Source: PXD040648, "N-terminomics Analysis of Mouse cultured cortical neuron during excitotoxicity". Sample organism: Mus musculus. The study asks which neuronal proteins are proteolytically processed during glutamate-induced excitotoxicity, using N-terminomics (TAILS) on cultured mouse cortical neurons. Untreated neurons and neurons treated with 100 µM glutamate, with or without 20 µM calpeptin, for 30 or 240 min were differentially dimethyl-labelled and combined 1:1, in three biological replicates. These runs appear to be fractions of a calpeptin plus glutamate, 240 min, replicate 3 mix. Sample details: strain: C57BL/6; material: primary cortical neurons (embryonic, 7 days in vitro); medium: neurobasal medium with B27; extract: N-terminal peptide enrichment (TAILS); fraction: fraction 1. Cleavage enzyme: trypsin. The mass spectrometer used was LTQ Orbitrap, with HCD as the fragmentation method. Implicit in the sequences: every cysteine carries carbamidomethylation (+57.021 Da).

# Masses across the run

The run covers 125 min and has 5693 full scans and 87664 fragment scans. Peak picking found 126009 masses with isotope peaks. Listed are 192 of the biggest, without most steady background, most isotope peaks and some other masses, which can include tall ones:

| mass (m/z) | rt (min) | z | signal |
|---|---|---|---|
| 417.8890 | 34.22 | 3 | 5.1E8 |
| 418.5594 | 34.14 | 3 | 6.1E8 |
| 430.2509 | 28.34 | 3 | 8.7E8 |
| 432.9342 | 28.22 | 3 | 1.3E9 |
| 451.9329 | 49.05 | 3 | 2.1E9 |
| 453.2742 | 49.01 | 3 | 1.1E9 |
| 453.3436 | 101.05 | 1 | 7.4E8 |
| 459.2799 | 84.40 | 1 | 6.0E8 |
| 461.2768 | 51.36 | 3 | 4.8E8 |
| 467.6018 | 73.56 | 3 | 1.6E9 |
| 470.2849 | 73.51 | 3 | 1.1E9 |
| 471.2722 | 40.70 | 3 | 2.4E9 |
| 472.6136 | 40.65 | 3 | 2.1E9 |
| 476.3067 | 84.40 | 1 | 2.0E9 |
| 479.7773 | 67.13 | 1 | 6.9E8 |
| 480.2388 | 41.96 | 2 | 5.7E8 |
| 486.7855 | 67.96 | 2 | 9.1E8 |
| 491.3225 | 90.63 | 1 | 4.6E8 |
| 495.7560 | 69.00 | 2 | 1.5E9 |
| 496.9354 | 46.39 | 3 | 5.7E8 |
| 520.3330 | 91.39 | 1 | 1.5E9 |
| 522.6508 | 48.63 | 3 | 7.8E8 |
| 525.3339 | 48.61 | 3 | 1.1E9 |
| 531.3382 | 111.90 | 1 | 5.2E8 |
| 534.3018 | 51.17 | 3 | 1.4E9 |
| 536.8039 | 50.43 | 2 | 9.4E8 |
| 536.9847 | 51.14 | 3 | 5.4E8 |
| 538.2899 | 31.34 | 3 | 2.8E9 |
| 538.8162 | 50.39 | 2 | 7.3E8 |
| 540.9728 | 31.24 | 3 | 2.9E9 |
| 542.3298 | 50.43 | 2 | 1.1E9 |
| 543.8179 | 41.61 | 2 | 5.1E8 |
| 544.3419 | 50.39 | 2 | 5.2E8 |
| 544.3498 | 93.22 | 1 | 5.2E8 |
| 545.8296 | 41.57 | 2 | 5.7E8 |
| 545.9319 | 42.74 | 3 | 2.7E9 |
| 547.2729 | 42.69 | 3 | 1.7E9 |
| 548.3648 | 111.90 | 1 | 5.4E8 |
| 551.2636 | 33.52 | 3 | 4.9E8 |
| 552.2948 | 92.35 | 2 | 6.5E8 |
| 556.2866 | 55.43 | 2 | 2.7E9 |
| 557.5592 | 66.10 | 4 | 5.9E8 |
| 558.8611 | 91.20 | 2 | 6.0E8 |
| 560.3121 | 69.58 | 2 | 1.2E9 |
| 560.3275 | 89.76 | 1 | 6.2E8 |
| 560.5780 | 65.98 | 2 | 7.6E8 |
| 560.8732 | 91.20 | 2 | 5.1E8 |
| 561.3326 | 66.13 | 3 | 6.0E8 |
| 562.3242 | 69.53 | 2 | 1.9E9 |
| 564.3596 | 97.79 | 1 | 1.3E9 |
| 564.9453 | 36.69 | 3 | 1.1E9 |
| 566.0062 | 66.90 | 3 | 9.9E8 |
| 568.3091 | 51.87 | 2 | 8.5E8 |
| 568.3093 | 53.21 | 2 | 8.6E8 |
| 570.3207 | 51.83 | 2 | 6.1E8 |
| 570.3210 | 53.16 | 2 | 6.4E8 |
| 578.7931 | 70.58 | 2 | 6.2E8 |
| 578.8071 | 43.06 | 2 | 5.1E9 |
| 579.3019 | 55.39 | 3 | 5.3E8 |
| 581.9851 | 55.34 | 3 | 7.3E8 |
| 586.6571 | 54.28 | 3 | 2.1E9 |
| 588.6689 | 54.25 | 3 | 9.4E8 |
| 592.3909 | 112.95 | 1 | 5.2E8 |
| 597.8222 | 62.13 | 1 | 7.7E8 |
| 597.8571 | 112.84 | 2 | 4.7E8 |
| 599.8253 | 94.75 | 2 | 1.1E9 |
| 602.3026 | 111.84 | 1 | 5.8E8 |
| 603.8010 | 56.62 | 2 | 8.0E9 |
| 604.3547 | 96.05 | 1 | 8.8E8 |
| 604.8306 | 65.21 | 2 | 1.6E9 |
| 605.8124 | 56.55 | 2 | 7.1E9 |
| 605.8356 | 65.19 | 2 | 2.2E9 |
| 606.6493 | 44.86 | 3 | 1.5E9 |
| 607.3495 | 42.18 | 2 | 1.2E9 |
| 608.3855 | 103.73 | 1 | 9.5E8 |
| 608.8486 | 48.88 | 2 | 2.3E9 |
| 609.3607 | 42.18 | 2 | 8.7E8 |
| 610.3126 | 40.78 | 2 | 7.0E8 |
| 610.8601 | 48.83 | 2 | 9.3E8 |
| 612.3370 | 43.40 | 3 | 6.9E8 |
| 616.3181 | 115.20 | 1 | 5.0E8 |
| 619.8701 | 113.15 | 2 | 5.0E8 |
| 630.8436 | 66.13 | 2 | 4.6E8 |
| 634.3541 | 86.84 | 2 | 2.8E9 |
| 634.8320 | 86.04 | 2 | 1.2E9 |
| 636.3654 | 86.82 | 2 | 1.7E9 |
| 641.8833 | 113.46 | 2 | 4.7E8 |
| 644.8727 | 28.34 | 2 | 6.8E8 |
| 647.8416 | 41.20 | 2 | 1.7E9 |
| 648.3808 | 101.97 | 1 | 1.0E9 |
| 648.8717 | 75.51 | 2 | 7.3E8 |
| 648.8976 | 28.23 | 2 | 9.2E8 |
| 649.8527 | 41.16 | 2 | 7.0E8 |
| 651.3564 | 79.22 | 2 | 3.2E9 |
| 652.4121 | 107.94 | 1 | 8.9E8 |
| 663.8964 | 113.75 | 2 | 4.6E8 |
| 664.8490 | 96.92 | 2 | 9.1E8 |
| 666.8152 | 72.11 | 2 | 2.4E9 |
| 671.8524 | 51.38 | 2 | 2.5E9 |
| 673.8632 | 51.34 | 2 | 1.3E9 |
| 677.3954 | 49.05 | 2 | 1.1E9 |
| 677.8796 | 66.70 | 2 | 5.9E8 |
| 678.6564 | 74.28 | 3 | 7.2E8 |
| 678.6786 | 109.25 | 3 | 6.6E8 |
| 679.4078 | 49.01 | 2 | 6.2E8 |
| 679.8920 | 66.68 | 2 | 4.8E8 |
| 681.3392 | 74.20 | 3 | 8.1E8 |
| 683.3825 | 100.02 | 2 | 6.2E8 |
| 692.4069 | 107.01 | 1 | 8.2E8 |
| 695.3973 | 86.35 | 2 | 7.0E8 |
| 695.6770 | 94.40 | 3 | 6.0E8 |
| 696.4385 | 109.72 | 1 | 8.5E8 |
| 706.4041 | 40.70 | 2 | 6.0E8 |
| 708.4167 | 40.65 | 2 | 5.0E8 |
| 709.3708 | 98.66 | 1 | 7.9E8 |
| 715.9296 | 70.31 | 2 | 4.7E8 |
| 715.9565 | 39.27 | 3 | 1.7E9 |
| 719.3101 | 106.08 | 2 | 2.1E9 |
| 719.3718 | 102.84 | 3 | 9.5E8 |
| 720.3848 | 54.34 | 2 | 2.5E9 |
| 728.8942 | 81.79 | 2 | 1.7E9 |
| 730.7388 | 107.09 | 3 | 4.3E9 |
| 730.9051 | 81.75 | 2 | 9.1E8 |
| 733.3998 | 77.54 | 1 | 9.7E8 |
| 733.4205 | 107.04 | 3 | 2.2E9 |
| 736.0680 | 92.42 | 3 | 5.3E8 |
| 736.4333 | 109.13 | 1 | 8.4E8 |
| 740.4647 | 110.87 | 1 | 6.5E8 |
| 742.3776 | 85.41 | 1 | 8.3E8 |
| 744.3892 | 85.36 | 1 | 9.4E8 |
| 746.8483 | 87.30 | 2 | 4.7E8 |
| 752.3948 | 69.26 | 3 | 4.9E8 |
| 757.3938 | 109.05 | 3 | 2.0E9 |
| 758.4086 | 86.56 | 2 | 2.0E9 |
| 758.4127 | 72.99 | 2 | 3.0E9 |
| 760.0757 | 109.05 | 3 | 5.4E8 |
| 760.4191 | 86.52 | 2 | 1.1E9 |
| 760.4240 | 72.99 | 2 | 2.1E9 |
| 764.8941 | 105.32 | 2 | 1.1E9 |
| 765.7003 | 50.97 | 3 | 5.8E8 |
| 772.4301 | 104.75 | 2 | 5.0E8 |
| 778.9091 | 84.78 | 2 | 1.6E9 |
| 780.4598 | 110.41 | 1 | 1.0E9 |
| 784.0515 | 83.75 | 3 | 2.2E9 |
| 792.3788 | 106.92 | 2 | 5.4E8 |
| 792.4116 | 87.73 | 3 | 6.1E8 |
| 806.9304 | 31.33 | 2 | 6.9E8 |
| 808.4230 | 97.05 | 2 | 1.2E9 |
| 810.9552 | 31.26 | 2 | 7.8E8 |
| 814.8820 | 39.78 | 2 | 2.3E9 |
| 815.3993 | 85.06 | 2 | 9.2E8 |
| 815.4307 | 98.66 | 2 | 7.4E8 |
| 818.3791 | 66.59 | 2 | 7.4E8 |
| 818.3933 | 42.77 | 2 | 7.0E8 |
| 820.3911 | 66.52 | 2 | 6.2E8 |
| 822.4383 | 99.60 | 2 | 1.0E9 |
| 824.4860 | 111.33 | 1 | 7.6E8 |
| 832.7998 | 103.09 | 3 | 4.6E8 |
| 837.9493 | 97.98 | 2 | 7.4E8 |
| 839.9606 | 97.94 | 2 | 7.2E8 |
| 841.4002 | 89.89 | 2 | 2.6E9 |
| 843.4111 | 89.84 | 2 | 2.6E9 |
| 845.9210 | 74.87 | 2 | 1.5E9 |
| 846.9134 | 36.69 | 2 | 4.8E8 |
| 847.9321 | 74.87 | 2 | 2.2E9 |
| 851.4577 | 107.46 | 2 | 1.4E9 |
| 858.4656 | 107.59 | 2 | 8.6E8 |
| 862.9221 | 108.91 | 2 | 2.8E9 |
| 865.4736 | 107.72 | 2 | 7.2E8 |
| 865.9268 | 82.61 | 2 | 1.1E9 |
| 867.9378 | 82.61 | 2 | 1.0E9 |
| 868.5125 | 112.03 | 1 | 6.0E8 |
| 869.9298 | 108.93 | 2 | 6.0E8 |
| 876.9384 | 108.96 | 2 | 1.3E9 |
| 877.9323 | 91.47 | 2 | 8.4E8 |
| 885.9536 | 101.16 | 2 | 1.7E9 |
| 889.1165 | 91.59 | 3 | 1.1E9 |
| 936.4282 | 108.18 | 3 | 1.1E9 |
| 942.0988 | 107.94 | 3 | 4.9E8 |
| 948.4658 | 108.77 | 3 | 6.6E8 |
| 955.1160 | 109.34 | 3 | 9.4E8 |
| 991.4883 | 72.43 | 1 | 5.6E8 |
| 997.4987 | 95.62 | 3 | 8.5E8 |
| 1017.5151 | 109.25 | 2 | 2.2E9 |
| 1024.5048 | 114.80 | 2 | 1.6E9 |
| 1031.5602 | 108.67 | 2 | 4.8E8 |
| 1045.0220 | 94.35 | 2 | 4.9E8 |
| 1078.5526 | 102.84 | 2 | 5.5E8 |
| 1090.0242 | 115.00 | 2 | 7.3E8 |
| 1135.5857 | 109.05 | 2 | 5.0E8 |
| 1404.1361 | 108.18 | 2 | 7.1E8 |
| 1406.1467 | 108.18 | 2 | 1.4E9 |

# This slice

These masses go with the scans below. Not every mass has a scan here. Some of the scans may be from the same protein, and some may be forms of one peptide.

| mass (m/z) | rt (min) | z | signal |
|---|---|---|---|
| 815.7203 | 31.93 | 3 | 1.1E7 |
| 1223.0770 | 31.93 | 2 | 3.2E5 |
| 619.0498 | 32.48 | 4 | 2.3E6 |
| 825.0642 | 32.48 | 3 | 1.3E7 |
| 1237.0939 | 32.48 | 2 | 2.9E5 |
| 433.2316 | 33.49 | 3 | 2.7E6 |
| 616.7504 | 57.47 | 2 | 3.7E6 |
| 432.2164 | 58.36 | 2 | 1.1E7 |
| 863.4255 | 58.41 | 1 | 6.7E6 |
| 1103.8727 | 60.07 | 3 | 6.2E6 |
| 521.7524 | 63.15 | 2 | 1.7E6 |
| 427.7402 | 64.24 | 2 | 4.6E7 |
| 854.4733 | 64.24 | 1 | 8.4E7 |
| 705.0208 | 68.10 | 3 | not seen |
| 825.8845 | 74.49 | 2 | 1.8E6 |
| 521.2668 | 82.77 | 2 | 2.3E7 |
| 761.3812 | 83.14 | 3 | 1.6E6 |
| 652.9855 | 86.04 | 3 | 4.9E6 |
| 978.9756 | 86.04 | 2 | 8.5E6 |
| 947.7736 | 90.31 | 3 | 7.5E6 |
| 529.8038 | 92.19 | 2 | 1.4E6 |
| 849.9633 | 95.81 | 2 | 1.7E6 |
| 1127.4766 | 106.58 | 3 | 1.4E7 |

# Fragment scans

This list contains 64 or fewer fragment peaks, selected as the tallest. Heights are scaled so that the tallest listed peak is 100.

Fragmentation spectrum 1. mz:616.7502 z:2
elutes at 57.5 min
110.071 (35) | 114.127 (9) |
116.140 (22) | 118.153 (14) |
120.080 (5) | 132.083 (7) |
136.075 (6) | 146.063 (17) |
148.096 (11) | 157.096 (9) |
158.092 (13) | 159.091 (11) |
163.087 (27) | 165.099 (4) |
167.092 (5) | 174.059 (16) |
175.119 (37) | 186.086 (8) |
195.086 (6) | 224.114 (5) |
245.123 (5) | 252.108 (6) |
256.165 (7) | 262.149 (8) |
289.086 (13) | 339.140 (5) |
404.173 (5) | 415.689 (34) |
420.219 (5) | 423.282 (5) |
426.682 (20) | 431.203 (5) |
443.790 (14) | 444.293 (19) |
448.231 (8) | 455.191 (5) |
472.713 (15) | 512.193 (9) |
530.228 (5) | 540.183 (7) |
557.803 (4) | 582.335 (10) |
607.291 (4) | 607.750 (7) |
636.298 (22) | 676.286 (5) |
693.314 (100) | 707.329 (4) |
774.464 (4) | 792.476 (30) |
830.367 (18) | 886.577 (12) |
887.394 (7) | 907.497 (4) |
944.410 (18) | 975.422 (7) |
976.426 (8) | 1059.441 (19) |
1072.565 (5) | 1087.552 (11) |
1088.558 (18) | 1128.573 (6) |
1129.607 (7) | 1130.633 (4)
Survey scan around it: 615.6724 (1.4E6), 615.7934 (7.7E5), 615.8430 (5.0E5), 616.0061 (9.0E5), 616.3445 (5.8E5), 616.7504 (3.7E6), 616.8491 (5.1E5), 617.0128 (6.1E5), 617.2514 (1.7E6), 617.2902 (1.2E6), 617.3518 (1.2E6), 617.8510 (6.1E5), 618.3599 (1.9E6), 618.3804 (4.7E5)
Peak assignments: imm. H (110.071); a1 (146.063); y1-NH3 (158.092); imm. W (159.091); GH-CO internal (167.092); b1 (174.059); y1 (175.119); GH internal (195.086); y2-NH3 (245.123); GGH internal (252.108); y2 (262.149); b2 (289.086); y7^2 (415.689); y3-NH3 (431.203); y3 (448.231); y9^2 (472.713); a5 (512.193); y10^2 (530.228); b5 (540.183); precursor-H2O^2 (607.750); y5 (636.298); y6-NH3 (676.286); y6 (693.314); y7 (830.367); y8 (887.394); y9 (944.410); y10 (1059.441)
Leading candidate: [+42.0106]-MDGGHGGMWSR
Probability correct: 0.99
Protein: Protein zwilch (Zwilch, G3X9Z0)

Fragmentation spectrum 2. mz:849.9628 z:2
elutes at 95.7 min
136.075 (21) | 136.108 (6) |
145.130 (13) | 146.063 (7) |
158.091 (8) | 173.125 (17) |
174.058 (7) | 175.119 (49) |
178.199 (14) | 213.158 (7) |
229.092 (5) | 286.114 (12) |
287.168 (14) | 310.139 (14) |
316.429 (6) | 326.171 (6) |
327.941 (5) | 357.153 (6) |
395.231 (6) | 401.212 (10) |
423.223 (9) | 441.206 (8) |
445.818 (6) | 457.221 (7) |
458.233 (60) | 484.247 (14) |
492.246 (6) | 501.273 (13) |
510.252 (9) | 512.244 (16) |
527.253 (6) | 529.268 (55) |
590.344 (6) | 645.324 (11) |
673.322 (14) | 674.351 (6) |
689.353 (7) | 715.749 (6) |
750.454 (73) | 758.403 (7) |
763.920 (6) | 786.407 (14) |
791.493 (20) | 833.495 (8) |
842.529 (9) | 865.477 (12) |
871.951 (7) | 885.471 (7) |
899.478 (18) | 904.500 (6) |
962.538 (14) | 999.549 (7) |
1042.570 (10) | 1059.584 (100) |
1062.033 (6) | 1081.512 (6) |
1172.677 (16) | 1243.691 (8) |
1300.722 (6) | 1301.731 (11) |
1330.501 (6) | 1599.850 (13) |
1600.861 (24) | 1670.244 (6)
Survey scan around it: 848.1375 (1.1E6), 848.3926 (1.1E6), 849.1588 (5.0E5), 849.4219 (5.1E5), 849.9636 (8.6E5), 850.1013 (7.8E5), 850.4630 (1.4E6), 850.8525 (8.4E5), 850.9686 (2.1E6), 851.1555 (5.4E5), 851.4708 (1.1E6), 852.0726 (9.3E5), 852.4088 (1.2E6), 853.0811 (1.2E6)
Peak assignments: imm. Y (136.075); y1-NH3 (158.091); y1 (175.119); NNG internal (286.114); PPD internal (310.139); PDL internal (326.171); ANNG internal (357.153); LPPD internal (423.223); b6 (527.253); PPDLSY internal (673.322); PDLSYI internal (689.353); y6 (750.454); y7 (865.477); y8 (962.538); y9-NH3 (1042.570); y9 (1059.584); y10 (1172.677); y11 (1243.691); y12 (1300.722); y15 (1599.850); y15+i (1600.861)
Leading candidate: [+28.0313]-AANNGALPPDLSYIVR
Probability correct: 0.90
Protein: Cytochrome c1, heme protein, mitochondrial (Cyc1, Q9D0M3)

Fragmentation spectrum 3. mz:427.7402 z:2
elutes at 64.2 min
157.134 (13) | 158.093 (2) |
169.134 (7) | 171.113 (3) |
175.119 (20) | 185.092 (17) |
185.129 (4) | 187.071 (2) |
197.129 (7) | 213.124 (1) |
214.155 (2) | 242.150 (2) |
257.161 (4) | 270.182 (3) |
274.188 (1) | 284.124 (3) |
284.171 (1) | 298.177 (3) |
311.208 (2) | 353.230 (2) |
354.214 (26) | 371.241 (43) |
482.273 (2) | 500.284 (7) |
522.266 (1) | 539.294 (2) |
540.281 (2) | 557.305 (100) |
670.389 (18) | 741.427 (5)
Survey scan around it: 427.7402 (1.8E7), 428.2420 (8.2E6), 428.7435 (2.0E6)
Peak assignments: AL-CO internal (157.134); y1-NH3 (158.093); PV-CO internal (169.134); LG internal (171.113); y1 (175.119); b2 (185.092); AL internal (185.129); GE internal (187.071); PV internal (197.129); ALG internal (242.150); y2-NH3 (257.161); a3 (270.182); y2 (274.188); GEP internal (284.124); b3 (298.177); y3-H2O (353.230); y3-NH3 (354.214); y3 (371.241); y4-H2O (482.273); y4 (500.284); y5-H2O (539.294); y5-NH3 (540.281); y5 (557.305); y6 (670.389); y7 (741.427)
Leading candidate: [+42.0106]-AALGEPVR
Probability correct: 0.99
Protein: Protein lin-7 homolog C (Lin7c, O88952)

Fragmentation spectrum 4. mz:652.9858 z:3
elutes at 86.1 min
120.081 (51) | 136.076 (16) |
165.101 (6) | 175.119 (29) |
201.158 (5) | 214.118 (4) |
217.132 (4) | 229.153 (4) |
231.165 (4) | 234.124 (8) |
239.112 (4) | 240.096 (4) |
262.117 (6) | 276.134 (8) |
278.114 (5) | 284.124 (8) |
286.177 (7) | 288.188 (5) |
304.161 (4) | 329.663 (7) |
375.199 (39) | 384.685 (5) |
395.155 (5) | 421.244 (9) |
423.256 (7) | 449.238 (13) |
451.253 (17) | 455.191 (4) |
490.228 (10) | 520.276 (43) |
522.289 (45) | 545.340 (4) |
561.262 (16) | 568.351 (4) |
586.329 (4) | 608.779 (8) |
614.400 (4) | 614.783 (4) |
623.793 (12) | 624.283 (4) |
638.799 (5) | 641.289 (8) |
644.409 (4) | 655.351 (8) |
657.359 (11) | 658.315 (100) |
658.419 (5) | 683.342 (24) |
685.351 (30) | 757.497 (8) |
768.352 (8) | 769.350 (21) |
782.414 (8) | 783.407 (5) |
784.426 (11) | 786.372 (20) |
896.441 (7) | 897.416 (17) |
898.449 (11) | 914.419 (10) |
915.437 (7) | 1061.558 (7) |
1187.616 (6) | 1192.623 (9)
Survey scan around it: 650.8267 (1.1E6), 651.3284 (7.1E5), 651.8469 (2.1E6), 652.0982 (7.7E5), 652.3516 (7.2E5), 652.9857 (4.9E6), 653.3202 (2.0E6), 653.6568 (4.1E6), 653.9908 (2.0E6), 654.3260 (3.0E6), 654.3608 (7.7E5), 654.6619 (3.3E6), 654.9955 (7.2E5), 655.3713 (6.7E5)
Peak assignments: imm. F (120.081); imm. Y (136.076); y1 (175.119); a2 (201.158); VN internal (214.118); b2 (229.153); NF-CO internal (234.124); NF internal (262.117); FQ internal (276.134); PAD internal (284.124); b3 (286.177); y2 (304.161); y6^2 (329.663); y3 (375.199); y7-H2O^2 (384.685); a4 (421.244); b4 (449.238); GYAY internal (455.191); y4 (490.228); b5 (520.276); y5 (561.262); y6-NH3 (641.289); y6 (658.315); b6 (683.342); y7-H2O (768.352); y7-NH3 (769.350); b7 (782.414); y7 (786.372); b8 (896.441); y8-NH3 (897.416); y8 (914.419)
Leading candidate: [+28.0313]-SLGYAYVNFQQPADAER
Probability correct: 0.90
Protein: Polyadenylate-binding protein 1 (Pabpc1, P29341)

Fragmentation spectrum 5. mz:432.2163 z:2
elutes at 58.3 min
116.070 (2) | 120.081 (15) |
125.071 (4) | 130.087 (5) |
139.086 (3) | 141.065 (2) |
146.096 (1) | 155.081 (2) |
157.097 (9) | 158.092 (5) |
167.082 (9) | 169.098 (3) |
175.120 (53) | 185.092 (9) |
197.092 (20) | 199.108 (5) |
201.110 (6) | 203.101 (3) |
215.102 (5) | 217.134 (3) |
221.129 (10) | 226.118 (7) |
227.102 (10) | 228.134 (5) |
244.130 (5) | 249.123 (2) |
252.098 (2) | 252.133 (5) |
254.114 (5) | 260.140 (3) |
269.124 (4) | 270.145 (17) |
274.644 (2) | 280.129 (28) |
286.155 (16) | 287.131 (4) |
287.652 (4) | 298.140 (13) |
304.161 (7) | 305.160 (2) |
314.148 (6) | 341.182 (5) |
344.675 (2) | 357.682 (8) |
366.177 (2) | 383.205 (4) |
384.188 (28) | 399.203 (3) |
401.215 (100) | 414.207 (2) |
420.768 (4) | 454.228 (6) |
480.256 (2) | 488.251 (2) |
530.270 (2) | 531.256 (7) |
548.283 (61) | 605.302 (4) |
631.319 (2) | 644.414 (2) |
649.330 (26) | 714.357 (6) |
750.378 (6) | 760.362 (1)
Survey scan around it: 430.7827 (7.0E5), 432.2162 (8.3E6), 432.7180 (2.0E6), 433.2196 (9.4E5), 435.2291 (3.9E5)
Peak assignments: imm. F (120.081); y1-NH3 (158.092); y1 (175.120); TT-H2O internal (185.092); b2-H2O (197.092); PE-CO internal (199.108); TT internal (203.101); b2 (215.102); TF-CO internal (221.129); PE internal (227.102); TF internal (249.123); y4^2 (274.644); y2-NH3 (287.131); b3-H2O (298.140); y2 (304.161); y3-H2O (383.205); y3-NH3 (384.188); y3 (401.215); y4-H2O (530.270); y4-NH3 (531.256); y4 (548.283); y5-H2O (631.319); y5 (649.330); y6 (750.378)
Leading candidate: [+42.0106]-ATTFPER
Probability correct: 0.99
Protein: Splicing factor proline/glutamine rich (polypyrimidine tract binding protein associated) (Sfpq, A0A991ENV6)

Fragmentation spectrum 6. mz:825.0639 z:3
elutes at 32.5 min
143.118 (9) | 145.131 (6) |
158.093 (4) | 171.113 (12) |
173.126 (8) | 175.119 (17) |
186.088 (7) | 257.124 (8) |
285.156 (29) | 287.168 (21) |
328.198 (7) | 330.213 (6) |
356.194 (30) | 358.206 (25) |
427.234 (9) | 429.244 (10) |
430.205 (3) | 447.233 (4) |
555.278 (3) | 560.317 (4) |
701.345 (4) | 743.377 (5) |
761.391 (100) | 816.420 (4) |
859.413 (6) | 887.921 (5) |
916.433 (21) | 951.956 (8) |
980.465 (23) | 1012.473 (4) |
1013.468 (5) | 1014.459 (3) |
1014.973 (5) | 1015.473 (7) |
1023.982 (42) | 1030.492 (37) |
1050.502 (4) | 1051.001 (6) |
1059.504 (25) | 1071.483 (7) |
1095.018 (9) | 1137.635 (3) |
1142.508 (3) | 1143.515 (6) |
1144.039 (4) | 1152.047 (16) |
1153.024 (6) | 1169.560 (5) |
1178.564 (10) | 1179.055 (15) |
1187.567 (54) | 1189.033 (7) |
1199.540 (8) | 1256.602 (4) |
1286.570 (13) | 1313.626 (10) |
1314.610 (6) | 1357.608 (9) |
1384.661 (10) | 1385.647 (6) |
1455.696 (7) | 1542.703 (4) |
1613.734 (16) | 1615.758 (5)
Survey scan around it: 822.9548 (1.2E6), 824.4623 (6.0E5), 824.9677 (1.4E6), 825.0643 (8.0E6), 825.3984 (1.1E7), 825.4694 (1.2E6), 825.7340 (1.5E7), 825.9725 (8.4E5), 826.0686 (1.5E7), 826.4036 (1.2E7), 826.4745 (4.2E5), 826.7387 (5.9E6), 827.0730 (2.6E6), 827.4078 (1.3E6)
Peak assignments: a2 (143.118); y1-NH3 (158.093); b2 (171.113); y1 (175.119); AN internal (186.088); ANA internal (257.124); b3 (285.156); a4 (328.198); b4 (356.194); b5 (427.234); y5-NH3 (430.205); y5 (447.233); y6 (560.317); y16^2 (701.345); y9-H2O (743.377); y9 (761.391); y20^2 (859.413); y21^2 (887.921); y22^2 (916.433); y23^2 (951.956); y24^2 (980.465); y12-H2O (1012.473); y12-NH3 (1013.468); y25-H2O^2 (1014.973); y25-NH3^2 (1015.473); y25^2 (1023.982); y12 (1030.492); y26-H2O^2 (1050.502); y26-H2O^2+i (1051.001); y26^2 (1059.504); y27^2 (1095.018); y28^2 (1152.047); y13-NH3 (1169.560); y29-H2O^2 (1178.564); y29-NH3^2 (1179.055); y29^2 (1187.567); y14-NH3 (1256.602); y15-NH3 (1313.626); y16-NH3 (1384.661); y17-NH3 (1455.696)
Leading candidate: [+28.0313]-AANAASGAGGSSAAAGSRPGDGGSLGSGAR
Probability correct: 0.90
Protein: Protein CDV3 (Cdv3, Q4VAA2)

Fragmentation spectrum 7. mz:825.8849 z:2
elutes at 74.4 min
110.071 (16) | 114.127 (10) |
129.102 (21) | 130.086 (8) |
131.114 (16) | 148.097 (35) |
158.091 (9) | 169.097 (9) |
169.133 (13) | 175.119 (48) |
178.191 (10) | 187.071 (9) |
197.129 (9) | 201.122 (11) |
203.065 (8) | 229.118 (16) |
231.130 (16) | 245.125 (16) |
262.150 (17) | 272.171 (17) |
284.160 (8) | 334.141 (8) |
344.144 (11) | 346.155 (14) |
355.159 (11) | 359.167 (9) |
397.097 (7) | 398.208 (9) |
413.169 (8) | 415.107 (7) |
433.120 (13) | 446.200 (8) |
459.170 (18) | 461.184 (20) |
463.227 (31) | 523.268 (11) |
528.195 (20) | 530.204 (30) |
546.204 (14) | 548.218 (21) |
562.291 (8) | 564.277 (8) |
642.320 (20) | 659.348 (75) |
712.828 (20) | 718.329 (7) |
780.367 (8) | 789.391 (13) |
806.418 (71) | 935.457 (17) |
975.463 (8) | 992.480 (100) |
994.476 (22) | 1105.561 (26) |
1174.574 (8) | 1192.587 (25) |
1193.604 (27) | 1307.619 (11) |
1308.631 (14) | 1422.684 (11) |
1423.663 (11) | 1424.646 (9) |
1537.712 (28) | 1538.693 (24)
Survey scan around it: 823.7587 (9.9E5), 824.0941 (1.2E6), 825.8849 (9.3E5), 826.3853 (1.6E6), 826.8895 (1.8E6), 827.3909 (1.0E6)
Peak assignments: no ion series assigned
Leading candidate: none found

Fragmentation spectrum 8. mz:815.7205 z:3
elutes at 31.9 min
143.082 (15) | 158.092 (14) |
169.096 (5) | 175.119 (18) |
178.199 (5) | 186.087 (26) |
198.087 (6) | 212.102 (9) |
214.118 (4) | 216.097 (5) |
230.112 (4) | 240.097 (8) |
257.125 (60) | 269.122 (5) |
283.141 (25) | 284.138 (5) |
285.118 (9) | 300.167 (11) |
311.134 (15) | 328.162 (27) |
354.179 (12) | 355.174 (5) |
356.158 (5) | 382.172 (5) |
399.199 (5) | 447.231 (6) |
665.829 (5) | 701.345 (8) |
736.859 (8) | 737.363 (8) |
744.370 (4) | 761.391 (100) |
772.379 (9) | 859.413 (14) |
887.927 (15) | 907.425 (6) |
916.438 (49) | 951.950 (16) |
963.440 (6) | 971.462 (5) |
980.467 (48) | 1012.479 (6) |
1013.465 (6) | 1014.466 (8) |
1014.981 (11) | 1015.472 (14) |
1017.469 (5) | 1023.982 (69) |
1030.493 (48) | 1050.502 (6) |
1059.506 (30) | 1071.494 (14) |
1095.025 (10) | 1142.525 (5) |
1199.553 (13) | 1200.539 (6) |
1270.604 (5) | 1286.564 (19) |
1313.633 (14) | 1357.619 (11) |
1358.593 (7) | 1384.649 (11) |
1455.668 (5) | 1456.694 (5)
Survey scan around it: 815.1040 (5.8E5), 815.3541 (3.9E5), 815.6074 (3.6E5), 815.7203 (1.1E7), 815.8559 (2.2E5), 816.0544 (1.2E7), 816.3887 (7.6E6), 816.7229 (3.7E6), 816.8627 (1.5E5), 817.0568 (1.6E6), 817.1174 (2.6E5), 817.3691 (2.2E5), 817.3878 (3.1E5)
Against scan 6, the neutral mass is about 28.03 Da lighter. The peaks in common include scan 6's y20^2, y21^2, y22^2, y23^2, y24^2, y25^2, y26^2 and y27^2. Shifted by that mass: that scan's b2 to 143.082, b3 to 257.125, b4 to 328.162, b5 to 399.199.
Peak assignments: b2 (143.082); y1-NH3 (158.092); y1 (175.119); AN internal (186.087); ASG-H2O internal (198.087); AAS-H2O internal (212.102); AAA internal (214.118); ASG internal (216.097); AAS internal (230.112); b3-NH3 (240.097); b3 (257.125); a4 (300.167); b4-NH3 (311.134); b4 (328.162); b5-NH3 (382.172); b5 (399.199); y5 (447.231); y15^2 (665.829); y16^2 (701.345); y17^2 (736.859); y17^2+i (737.363); y9-NH3 (744.370); y9 (761.391); y18^2 (772.379); y20^2 (859.413); y21^2 (887.927); y22-H2O^2 (907.425); y22^2 (916.438); y23^2 (951.950); y24-H2O^2 (971.462); y24^2 (980.467); y12-H2O (1012.479); y12-NH3 (1013.465); y25-H2O^2 (1014.981); y25-NH3^2 (1015.472); y25^2 (1023.982); y12 (1030.493); y26-H2O^2 (1050.502); y26^2 (1059.506); y27^2 (1095.025); y15-NH3 (1313.633); y16-NH3 (1384.649)
Leading candidate: AANAASGAGGSSAAAGSRPGDGGSLGSGAR
Probability correct: 0.99
Protein: Protein CDV3 (Cdv3, Q4VAA2)

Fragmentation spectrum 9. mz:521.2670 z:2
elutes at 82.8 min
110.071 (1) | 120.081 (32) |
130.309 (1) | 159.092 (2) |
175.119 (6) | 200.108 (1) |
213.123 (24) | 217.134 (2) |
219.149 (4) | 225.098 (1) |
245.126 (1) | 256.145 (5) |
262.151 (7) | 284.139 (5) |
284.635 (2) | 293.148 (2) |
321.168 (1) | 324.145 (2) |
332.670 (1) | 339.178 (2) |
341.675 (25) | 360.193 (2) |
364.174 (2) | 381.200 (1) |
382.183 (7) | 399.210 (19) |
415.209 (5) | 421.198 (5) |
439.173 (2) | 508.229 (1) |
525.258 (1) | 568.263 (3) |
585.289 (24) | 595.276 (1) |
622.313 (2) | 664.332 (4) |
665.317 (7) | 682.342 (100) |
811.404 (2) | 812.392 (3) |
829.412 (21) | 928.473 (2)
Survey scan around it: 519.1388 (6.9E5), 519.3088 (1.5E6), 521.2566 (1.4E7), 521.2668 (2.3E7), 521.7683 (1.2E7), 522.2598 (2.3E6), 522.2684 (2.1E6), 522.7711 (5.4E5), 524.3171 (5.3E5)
Peak assignments: imm. H (110.071); imm. F (120.081); imm. W (159.092); y1 (175.119); b2 (213.123); HS internal (225.098); y2-NH3 (245.126); y2 (262.151); y4-H2O^2 (284.139); y4-NH3^2 (284.635); y4^2 (293.148); WH internal (324.145); y5-H2O^2 (332.670); y5^2 (341.675); b3 (360.193); y3-H2O (381.200); y3-NH3 (382.183); y3 (399.210); y6^2 (415.209); PWH internal (421.198); PWHS internal (508.229); y4-NH3 (568.263); y4 (585.289); y5-H2O (664.332); y5-NH3 (665.317); y5 (682.342); y6-H2O (811.404); y6-NH3 (812.392); y6 (829.412); y7 (928.473)
Leading candidate: [+42.0106]-AVFPWHSR
Probability correct: 0.99
Protein: VPS35 endosomal protein-sorting factor-like (Vps35l, Q8BWQ6)

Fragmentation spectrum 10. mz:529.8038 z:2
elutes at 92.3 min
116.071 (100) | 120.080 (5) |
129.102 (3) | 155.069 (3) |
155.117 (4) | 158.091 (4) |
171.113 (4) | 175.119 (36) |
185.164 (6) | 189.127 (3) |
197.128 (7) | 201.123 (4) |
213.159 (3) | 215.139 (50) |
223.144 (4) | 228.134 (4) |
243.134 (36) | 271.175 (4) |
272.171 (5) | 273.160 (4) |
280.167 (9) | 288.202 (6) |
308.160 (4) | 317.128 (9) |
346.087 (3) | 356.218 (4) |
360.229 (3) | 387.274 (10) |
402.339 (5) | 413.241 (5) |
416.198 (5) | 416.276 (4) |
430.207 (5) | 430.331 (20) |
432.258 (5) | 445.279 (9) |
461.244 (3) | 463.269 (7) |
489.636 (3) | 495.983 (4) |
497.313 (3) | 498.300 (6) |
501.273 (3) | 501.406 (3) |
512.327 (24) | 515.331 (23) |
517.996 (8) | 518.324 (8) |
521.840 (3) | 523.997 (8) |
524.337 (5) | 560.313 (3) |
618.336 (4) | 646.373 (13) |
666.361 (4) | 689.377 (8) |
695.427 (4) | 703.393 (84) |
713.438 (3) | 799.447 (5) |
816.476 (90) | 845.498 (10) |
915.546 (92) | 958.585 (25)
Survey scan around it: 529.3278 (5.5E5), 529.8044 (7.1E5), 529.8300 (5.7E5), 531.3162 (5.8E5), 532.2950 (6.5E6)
Peak assignments: a1 (116.071); y1-NH3 (158.091); LG internal (171.113); y1 (175.119); VL-CO internal (185.164); VL internal (213.159); a2 (215.139); QV internal (228.134); b2 (243.134); y2-NH3 (271.175); y2 (288.202); GMQ internal (317.128); b3 (356.218); y3 (387.274); b4 (413.241); GMQV internal (416.198); y4-NH3 (498.300); y4 (515.331); y5 (646.373); y6 (703.393); y7-NH3 (799.447); y7 (816.476); y8 (915.546)
Leading candidate: [+28.0313]-DVLGMQVLR
Probability correct: 0.90
Protein: Glyoxalase domain-containing protein 4 (Glod4, Q9CPV4)

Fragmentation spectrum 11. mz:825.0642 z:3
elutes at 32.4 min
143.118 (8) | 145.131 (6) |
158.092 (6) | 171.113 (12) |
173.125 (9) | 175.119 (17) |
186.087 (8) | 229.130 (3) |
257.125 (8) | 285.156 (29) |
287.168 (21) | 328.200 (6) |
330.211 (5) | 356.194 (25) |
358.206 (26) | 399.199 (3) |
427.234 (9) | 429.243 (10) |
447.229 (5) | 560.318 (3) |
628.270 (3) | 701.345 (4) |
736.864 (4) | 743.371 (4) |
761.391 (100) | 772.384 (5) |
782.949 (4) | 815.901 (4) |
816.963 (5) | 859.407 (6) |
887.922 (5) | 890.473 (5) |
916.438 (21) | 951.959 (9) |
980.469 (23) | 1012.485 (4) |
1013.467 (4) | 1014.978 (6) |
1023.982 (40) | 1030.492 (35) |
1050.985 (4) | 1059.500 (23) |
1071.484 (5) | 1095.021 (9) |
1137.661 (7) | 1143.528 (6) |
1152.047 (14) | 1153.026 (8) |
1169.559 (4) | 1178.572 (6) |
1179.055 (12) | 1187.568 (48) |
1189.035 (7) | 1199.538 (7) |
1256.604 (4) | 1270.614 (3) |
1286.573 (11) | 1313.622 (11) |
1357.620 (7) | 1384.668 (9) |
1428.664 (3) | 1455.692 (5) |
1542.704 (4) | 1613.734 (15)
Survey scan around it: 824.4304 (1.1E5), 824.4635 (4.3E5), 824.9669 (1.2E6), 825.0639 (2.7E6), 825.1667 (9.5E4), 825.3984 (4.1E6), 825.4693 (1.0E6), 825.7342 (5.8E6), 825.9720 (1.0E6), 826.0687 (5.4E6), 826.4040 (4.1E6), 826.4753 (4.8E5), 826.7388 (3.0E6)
The same precursor as scan 6 and at about the same time. Recurring here: scan 6's y22^2, y23^2, y24^2, y25^2, y26^2, y27^2, y28^2 and y29^2.
Peak assignments: a2 (143.118); y1-NH3 (158.092); b2 (171.113); y1 (175.119); AN internal (186.087); y2-NH3 (229.130); ANA internal (257.125); b3 (285.156); a4 (328.200); b4 (356.194); b5 (427.234); y5 (447.229); y6 (560.318); y16^2 (701.345); y17^2 (736.864); y9-H2O (743.371); y9 (761.391); y18^2 (772.384); y19^2 (815.901); y20^2 (859.407); y21^2 (887.922); y22^2 (916.438); y23^2 (951.959); y24^2 (980.469); y12-H2O (1012.485); y12-NH3 (1013.467); y25-H2O^2 (1014.978); y25^2 (1023.982); y12 (1030.492); y26-NH3^2 (1050.985); y26^2 (1059.500); y27^2 (1095.021); b15 (1143.528); y28^2 (1152.047); y13-NH3 (1169.559); y29-NH3^2 (1179.055); y29^2 (1187.568); y14-NH3 (1256.604); y15-NH3 (1313.622); y16-NH3 (1384.668); y17-NH3 (1455.692)
Leading candidate: [+28.0313]-AANAASGAGGSSAAAGSRPGDGGSLGSGAR
Probability correct: 0.90
Protein: Protein CDV3 (Cdv3, Q4VAA2)

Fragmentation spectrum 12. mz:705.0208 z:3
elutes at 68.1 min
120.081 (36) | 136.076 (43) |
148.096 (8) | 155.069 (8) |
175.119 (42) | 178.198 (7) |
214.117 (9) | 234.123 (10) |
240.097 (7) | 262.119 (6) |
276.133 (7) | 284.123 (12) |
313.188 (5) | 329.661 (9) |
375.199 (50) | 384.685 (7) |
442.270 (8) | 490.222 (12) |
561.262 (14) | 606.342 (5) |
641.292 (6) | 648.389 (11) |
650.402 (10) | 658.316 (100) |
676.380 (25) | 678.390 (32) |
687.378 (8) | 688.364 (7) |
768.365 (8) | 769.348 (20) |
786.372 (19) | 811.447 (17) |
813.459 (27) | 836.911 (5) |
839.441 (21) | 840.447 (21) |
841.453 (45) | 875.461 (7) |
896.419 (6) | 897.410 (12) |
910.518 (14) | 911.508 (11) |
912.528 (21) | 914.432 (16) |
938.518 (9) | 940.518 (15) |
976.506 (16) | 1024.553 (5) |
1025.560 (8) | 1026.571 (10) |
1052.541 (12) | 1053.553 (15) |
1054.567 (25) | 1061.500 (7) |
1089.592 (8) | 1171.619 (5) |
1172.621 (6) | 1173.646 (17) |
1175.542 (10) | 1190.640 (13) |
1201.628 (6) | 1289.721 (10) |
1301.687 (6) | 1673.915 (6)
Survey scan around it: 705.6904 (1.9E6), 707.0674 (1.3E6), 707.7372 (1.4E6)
Against scan 4, this peptide measures about 156.11 Da heavier. Shared peaks include scan 4's y1, y3, y4, y5, y6, y6^2, y7 and y8. Shifted by that mass: scan 4's b5 to 676.380 (b6 here), b6 to 839.441 (b7 here), b7 to 938.518 (b8 here), b8 to 1052.541 (b9 here).
Peak assignments: imm. F (120.081); imm. Y (136.076); y1 (175.119); VN internal (214.117); NF-CO internal (234.123); NF internal (262.119); FQ internal (276.133); PAD internal (284.123); y6^2 (329.661); y3 (375.199); y7-H2O^2 (384.685); y4 (490.222); y5 (561.262); y6-NH3 (641.292); y6 (658.316); b6 (676.380); y7-H2O (768.365); y7-NH3 (769.348); y7 (786.372); a7 (811.447); b7 (839.441); b7+i (840.447); y8-H2O (896.419); y8-NH3 (897.410); a8 (910.518); y8 (914.432); b8 (938.518); a9 (1024.553); b9 (1052.541); b9+i (1053.553); y9 (1061.500); y10 (1175.542)
Leading candidate: R[+28.0313]SLGYAYVNFQQPADAER
Probability correct: 0.85
Protein: Polyadenylate-binding protein 1 (Pabpc1, P29341)

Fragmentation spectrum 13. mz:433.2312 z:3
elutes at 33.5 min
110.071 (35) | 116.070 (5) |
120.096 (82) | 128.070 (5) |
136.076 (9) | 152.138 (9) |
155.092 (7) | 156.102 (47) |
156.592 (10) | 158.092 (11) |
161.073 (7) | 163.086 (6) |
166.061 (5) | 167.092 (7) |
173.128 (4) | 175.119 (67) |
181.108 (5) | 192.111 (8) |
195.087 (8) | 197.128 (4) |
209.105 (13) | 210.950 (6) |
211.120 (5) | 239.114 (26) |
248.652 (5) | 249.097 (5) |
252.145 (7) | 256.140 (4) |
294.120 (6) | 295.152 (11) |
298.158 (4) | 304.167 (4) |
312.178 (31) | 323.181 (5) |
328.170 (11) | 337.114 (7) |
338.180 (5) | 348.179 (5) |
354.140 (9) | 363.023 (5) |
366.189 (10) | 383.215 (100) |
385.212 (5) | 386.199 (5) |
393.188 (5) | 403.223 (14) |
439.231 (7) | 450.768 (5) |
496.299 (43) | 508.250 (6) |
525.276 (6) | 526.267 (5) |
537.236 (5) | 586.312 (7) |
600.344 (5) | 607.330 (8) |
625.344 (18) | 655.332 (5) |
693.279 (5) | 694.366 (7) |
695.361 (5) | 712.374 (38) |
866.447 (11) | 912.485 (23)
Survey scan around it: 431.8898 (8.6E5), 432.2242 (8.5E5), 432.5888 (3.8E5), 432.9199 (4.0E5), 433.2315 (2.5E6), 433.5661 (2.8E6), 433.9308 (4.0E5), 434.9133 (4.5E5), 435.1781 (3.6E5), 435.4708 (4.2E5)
Peak assignments: imm. H (110.071); y2^2 (156.592); a2 (158.092); y1 (175.119); AH-CO internal (181.108); y3^2 (192.111); AH internal (209.105); y4^2 (248.652); y2-NH3 (295.152); y5-H2O^2 (304.167); y2 (312.178); b6-H2O^2 (328.170); y3-NH3 (366.189); y3 (383.215); b7-NH3^2 (393.188); y4 (496.299); y5-H2O (607.330); y5 (625.344); b6-H2O (655.332)
Leading candidate: ANM[+15.9949]RALELAHR
Probability correct: 0.98
Protein: Coiled-coil domain-containing protein 88B (Ccdc88b, Q4QRL3)

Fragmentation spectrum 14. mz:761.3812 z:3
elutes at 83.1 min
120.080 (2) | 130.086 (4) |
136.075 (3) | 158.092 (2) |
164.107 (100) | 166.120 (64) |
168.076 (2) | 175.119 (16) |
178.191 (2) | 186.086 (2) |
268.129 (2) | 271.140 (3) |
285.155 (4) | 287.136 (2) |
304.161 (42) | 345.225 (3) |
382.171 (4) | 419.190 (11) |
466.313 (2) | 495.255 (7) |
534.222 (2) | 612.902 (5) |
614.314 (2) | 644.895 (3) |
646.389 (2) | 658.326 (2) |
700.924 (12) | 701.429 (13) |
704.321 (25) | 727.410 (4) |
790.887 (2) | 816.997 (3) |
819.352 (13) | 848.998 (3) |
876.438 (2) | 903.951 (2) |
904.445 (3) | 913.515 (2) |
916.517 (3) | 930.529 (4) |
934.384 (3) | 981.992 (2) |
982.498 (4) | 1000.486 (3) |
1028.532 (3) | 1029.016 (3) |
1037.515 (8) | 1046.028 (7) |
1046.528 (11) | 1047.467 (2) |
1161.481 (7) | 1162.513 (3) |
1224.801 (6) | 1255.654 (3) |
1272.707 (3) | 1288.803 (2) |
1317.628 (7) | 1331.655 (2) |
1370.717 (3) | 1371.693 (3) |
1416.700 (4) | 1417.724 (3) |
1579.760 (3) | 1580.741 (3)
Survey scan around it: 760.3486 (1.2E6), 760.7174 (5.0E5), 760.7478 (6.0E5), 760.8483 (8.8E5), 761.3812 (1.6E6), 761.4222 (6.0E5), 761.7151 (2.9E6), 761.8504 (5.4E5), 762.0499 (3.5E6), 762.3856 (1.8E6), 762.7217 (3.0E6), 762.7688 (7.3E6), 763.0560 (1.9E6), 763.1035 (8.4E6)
Peak assignments: imm. Y (136.075); y1-NH3 (158.092); a1 (164.107); y1 (175.119); QG internal (186.086); GVN internal (271.140); QGV internal (285.155); y2-NH3 (287.136); y2 (304.161); y3 (419.190); y4 (534.222); y6 (704.321); y7 (819.352); y15^2 (903.951); y15^2+i (904.445); y8 (934.384); y17^2 (981.992); y17^2+i (982.498); y18-NH3^2 (1037.515); y18^2 (1046.028); y18^2+i (1046.528); y9 (1047.467); y11 (1317.628); y12 (1416.700); y13 (1579.760)
Leading candidate: [+28.0313]-YQGVNLYVK[+28.0313]NLDDGIDDER
Probability correct: 0.90
Protein: Polyadenylate-binding protein 1 (Pabpc1, P29341)

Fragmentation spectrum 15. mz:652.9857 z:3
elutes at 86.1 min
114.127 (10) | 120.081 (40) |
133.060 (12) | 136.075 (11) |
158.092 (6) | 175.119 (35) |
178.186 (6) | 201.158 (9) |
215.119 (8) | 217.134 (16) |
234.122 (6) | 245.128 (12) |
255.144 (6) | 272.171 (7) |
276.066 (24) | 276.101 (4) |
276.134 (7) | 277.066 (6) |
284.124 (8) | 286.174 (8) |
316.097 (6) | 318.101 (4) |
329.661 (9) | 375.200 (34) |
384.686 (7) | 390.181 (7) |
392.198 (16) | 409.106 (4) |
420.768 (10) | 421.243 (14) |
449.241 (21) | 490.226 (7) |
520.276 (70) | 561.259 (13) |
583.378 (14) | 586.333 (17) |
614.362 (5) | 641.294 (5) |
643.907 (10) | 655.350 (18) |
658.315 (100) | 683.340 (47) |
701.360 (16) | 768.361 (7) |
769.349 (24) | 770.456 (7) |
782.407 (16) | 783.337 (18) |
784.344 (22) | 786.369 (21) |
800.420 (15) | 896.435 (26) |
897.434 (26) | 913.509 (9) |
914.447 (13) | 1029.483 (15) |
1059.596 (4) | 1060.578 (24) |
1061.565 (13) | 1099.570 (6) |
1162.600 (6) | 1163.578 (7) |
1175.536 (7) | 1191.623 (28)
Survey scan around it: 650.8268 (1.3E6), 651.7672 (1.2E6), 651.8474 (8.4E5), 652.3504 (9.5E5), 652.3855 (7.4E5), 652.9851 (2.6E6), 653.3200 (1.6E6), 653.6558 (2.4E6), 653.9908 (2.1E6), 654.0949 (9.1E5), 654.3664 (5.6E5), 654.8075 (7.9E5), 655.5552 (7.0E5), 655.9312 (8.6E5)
The same precursor as scan 4 and at about the same time. Recurring here: scan 4's b8, y1, y3, y4, y5, y6, y6^2 and y7.
Peak assignments: imm. F (120.081); imm. Y (136.075); y1-NH3 (158.092); y1 (175.119); a2 (201.158); FQ internal (276.134); PAD internal (284.124); b3 (286.174); y6^2 (329.661); y3 (375.200); y7-H2O^2 (384.686); a4 (421.243); b4 (449.241); y4 (490.226); b5 (520.276); y5 (561.259); y6-NH3 (641.294); y6 (658.315); b6 (683.340); y7-H2O (768.361); y7-NH3 (769.349); b7 (782.407); y7 (786.369); b8 (896.435); b8+i (897.434); y8 (914.447); y10 (1175.536)
Leading candidate: [+28.0313]-SLGYAYVNFQQPADAER
Probability correct: 0.90
Protein: Polyadenylate-binding protein 1 (Pabpc1, P29341)

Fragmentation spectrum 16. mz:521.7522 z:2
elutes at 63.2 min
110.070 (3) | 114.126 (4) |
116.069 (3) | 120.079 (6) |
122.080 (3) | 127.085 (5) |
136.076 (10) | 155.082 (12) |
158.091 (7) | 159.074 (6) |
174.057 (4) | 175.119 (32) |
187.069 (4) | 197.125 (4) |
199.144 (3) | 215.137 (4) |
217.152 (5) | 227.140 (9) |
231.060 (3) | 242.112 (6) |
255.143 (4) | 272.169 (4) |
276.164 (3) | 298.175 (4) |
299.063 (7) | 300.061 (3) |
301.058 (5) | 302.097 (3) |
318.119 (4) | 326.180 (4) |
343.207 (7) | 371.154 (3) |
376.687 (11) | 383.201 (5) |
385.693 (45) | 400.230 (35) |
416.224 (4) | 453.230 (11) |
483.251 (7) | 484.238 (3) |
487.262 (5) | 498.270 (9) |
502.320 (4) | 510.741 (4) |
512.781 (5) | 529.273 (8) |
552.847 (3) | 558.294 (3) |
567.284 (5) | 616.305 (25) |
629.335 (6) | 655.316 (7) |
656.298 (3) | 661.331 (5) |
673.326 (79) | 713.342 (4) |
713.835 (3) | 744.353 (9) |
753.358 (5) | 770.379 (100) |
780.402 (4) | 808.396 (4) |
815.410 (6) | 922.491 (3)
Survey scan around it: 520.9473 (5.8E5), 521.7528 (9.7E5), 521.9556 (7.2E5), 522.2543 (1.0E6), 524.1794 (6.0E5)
Peak assignments: PG internal (155.082); y1-NH3 (158.091); b1 (174.057); y1 (175.119); PGS internal (242.112); y3-NH3 (326.180); y3 (343.207); PGSE internal (371.154); y8-H2O^2 (376.687); y4-NH3 (383.201); y8^2 (385.693); y4 (400.230); y5 (529.273); y6 (616.305); y7-H2O (655.316); y7-NH3 (656.298); y7 (673.326); y8-NH3 (753.358); y8 (770.379)
Leading candidate: [+42.0106]-MVPGSEGPAR
Probability correct: 0.99
Protein: Mediator of RNA polymerase II transcription subunit 25 (Med25, Q8VCB2)

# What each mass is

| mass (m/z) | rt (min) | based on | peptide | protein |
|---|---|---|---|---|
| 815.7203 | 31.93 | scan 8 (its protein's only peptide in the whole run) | AANAASGAGGSSAAAGSRPGDGGSLGSGAR | Cdv3 (rests on one peptide) |
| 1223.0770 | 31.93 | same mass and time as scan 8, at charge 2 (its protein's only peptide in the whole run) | AANAASGAGGSSAAAGSRPGDGGSLGSGAR | Cdv3 (rests on one peptide) |
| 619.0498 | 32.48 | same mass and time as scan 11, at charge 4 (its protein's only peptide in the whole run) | [+28.0313]-AANAASGAGGSSAAAGSRPGDGGSLGSGAR | Cdv3 (rests on one peptide) |
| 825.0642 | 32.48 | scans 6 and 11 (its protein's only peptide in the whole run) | [+28.0313]-AANAASGAGGSSAAAGSRPGDGGSLGSGAR | Cdv3 (rests on one peptide) |
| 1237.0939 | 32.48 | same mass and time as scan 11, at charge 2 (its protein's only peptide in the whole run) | [+28.0313]-AANAASGAGGSSAAAGSRPGDGGSLGSGAR | Cdv3 (rests on one peptide) |
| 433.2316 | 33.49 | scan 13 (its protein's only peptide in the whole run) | ANM[+15.9949]RALELAHR | Ccdc88b (rests on one peptide) |
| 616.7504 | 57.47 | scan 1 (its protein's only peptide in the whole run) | [+42.0106]-MDGGHGGMWSR | Zwilch (rests on one peptide) |
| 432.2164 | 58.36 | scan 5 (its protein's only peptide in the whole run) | [+42.0106]-ATTFPER | Sfpq (rests on one peptide) |
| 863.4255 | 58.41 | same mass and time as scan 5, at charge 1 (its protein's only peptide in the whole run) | [+42.0106]-ATTFPER | Sfpq (rests on one peptide) |
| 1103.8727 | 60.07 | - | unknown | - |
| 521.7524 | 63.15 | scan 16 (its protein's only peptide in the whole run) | [+42.0106]-MVPGSEGPAR | Med25 (rests on one peptide) |
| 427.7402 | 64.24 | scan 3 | [+42.0106]-AALGEPVR | Lin7c |
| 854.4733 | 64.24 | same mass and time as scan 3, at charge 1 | [+42.0106]-AALGEPVR | Lin7c |
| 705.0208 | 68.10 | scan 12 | R[+28.0313]SLGYAYVNFQQPADAER | Pabpc1 |
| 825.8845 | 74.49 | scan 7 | unknown | - |
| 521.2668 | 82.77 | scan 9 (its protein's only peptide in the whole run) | [+42.0106]-AVFPWHSR | Vps35l (rests on one peptide) |
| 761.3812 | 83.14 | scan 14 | [+28.0313]-YQGVNLYVK[+28.0313]NLDDGIDDER | Pabpc1 |
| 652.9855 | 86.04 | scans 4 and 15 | [+28.0313]-SLGYAYVNFQQPADAER | Pabpc1 |
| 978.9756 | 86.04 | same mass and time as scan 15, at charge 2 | [+28.0313]-SLGYAYVNFQQPADAER | Pabpc1 |
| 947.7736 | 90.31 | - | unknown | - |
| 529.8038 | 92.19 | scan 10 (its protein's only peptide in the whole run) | [+28.0313]-DVLGMQVLR | Glod4 (rests on one peptide) |
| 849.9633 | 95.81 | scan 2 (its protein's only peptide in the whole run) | [+28.0313]-AANNGALPPDLSYIVR | Cyc1 (rests on one peptide) |
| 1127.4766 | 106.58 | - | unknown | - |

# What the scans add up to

- Scans 4, 12, 14 and 15: 3 peptides of Polyadenylate-binding protein 1 (Pabpc1, P29341). These scans cover residues 50-67 and 291-309 of its 636 residues.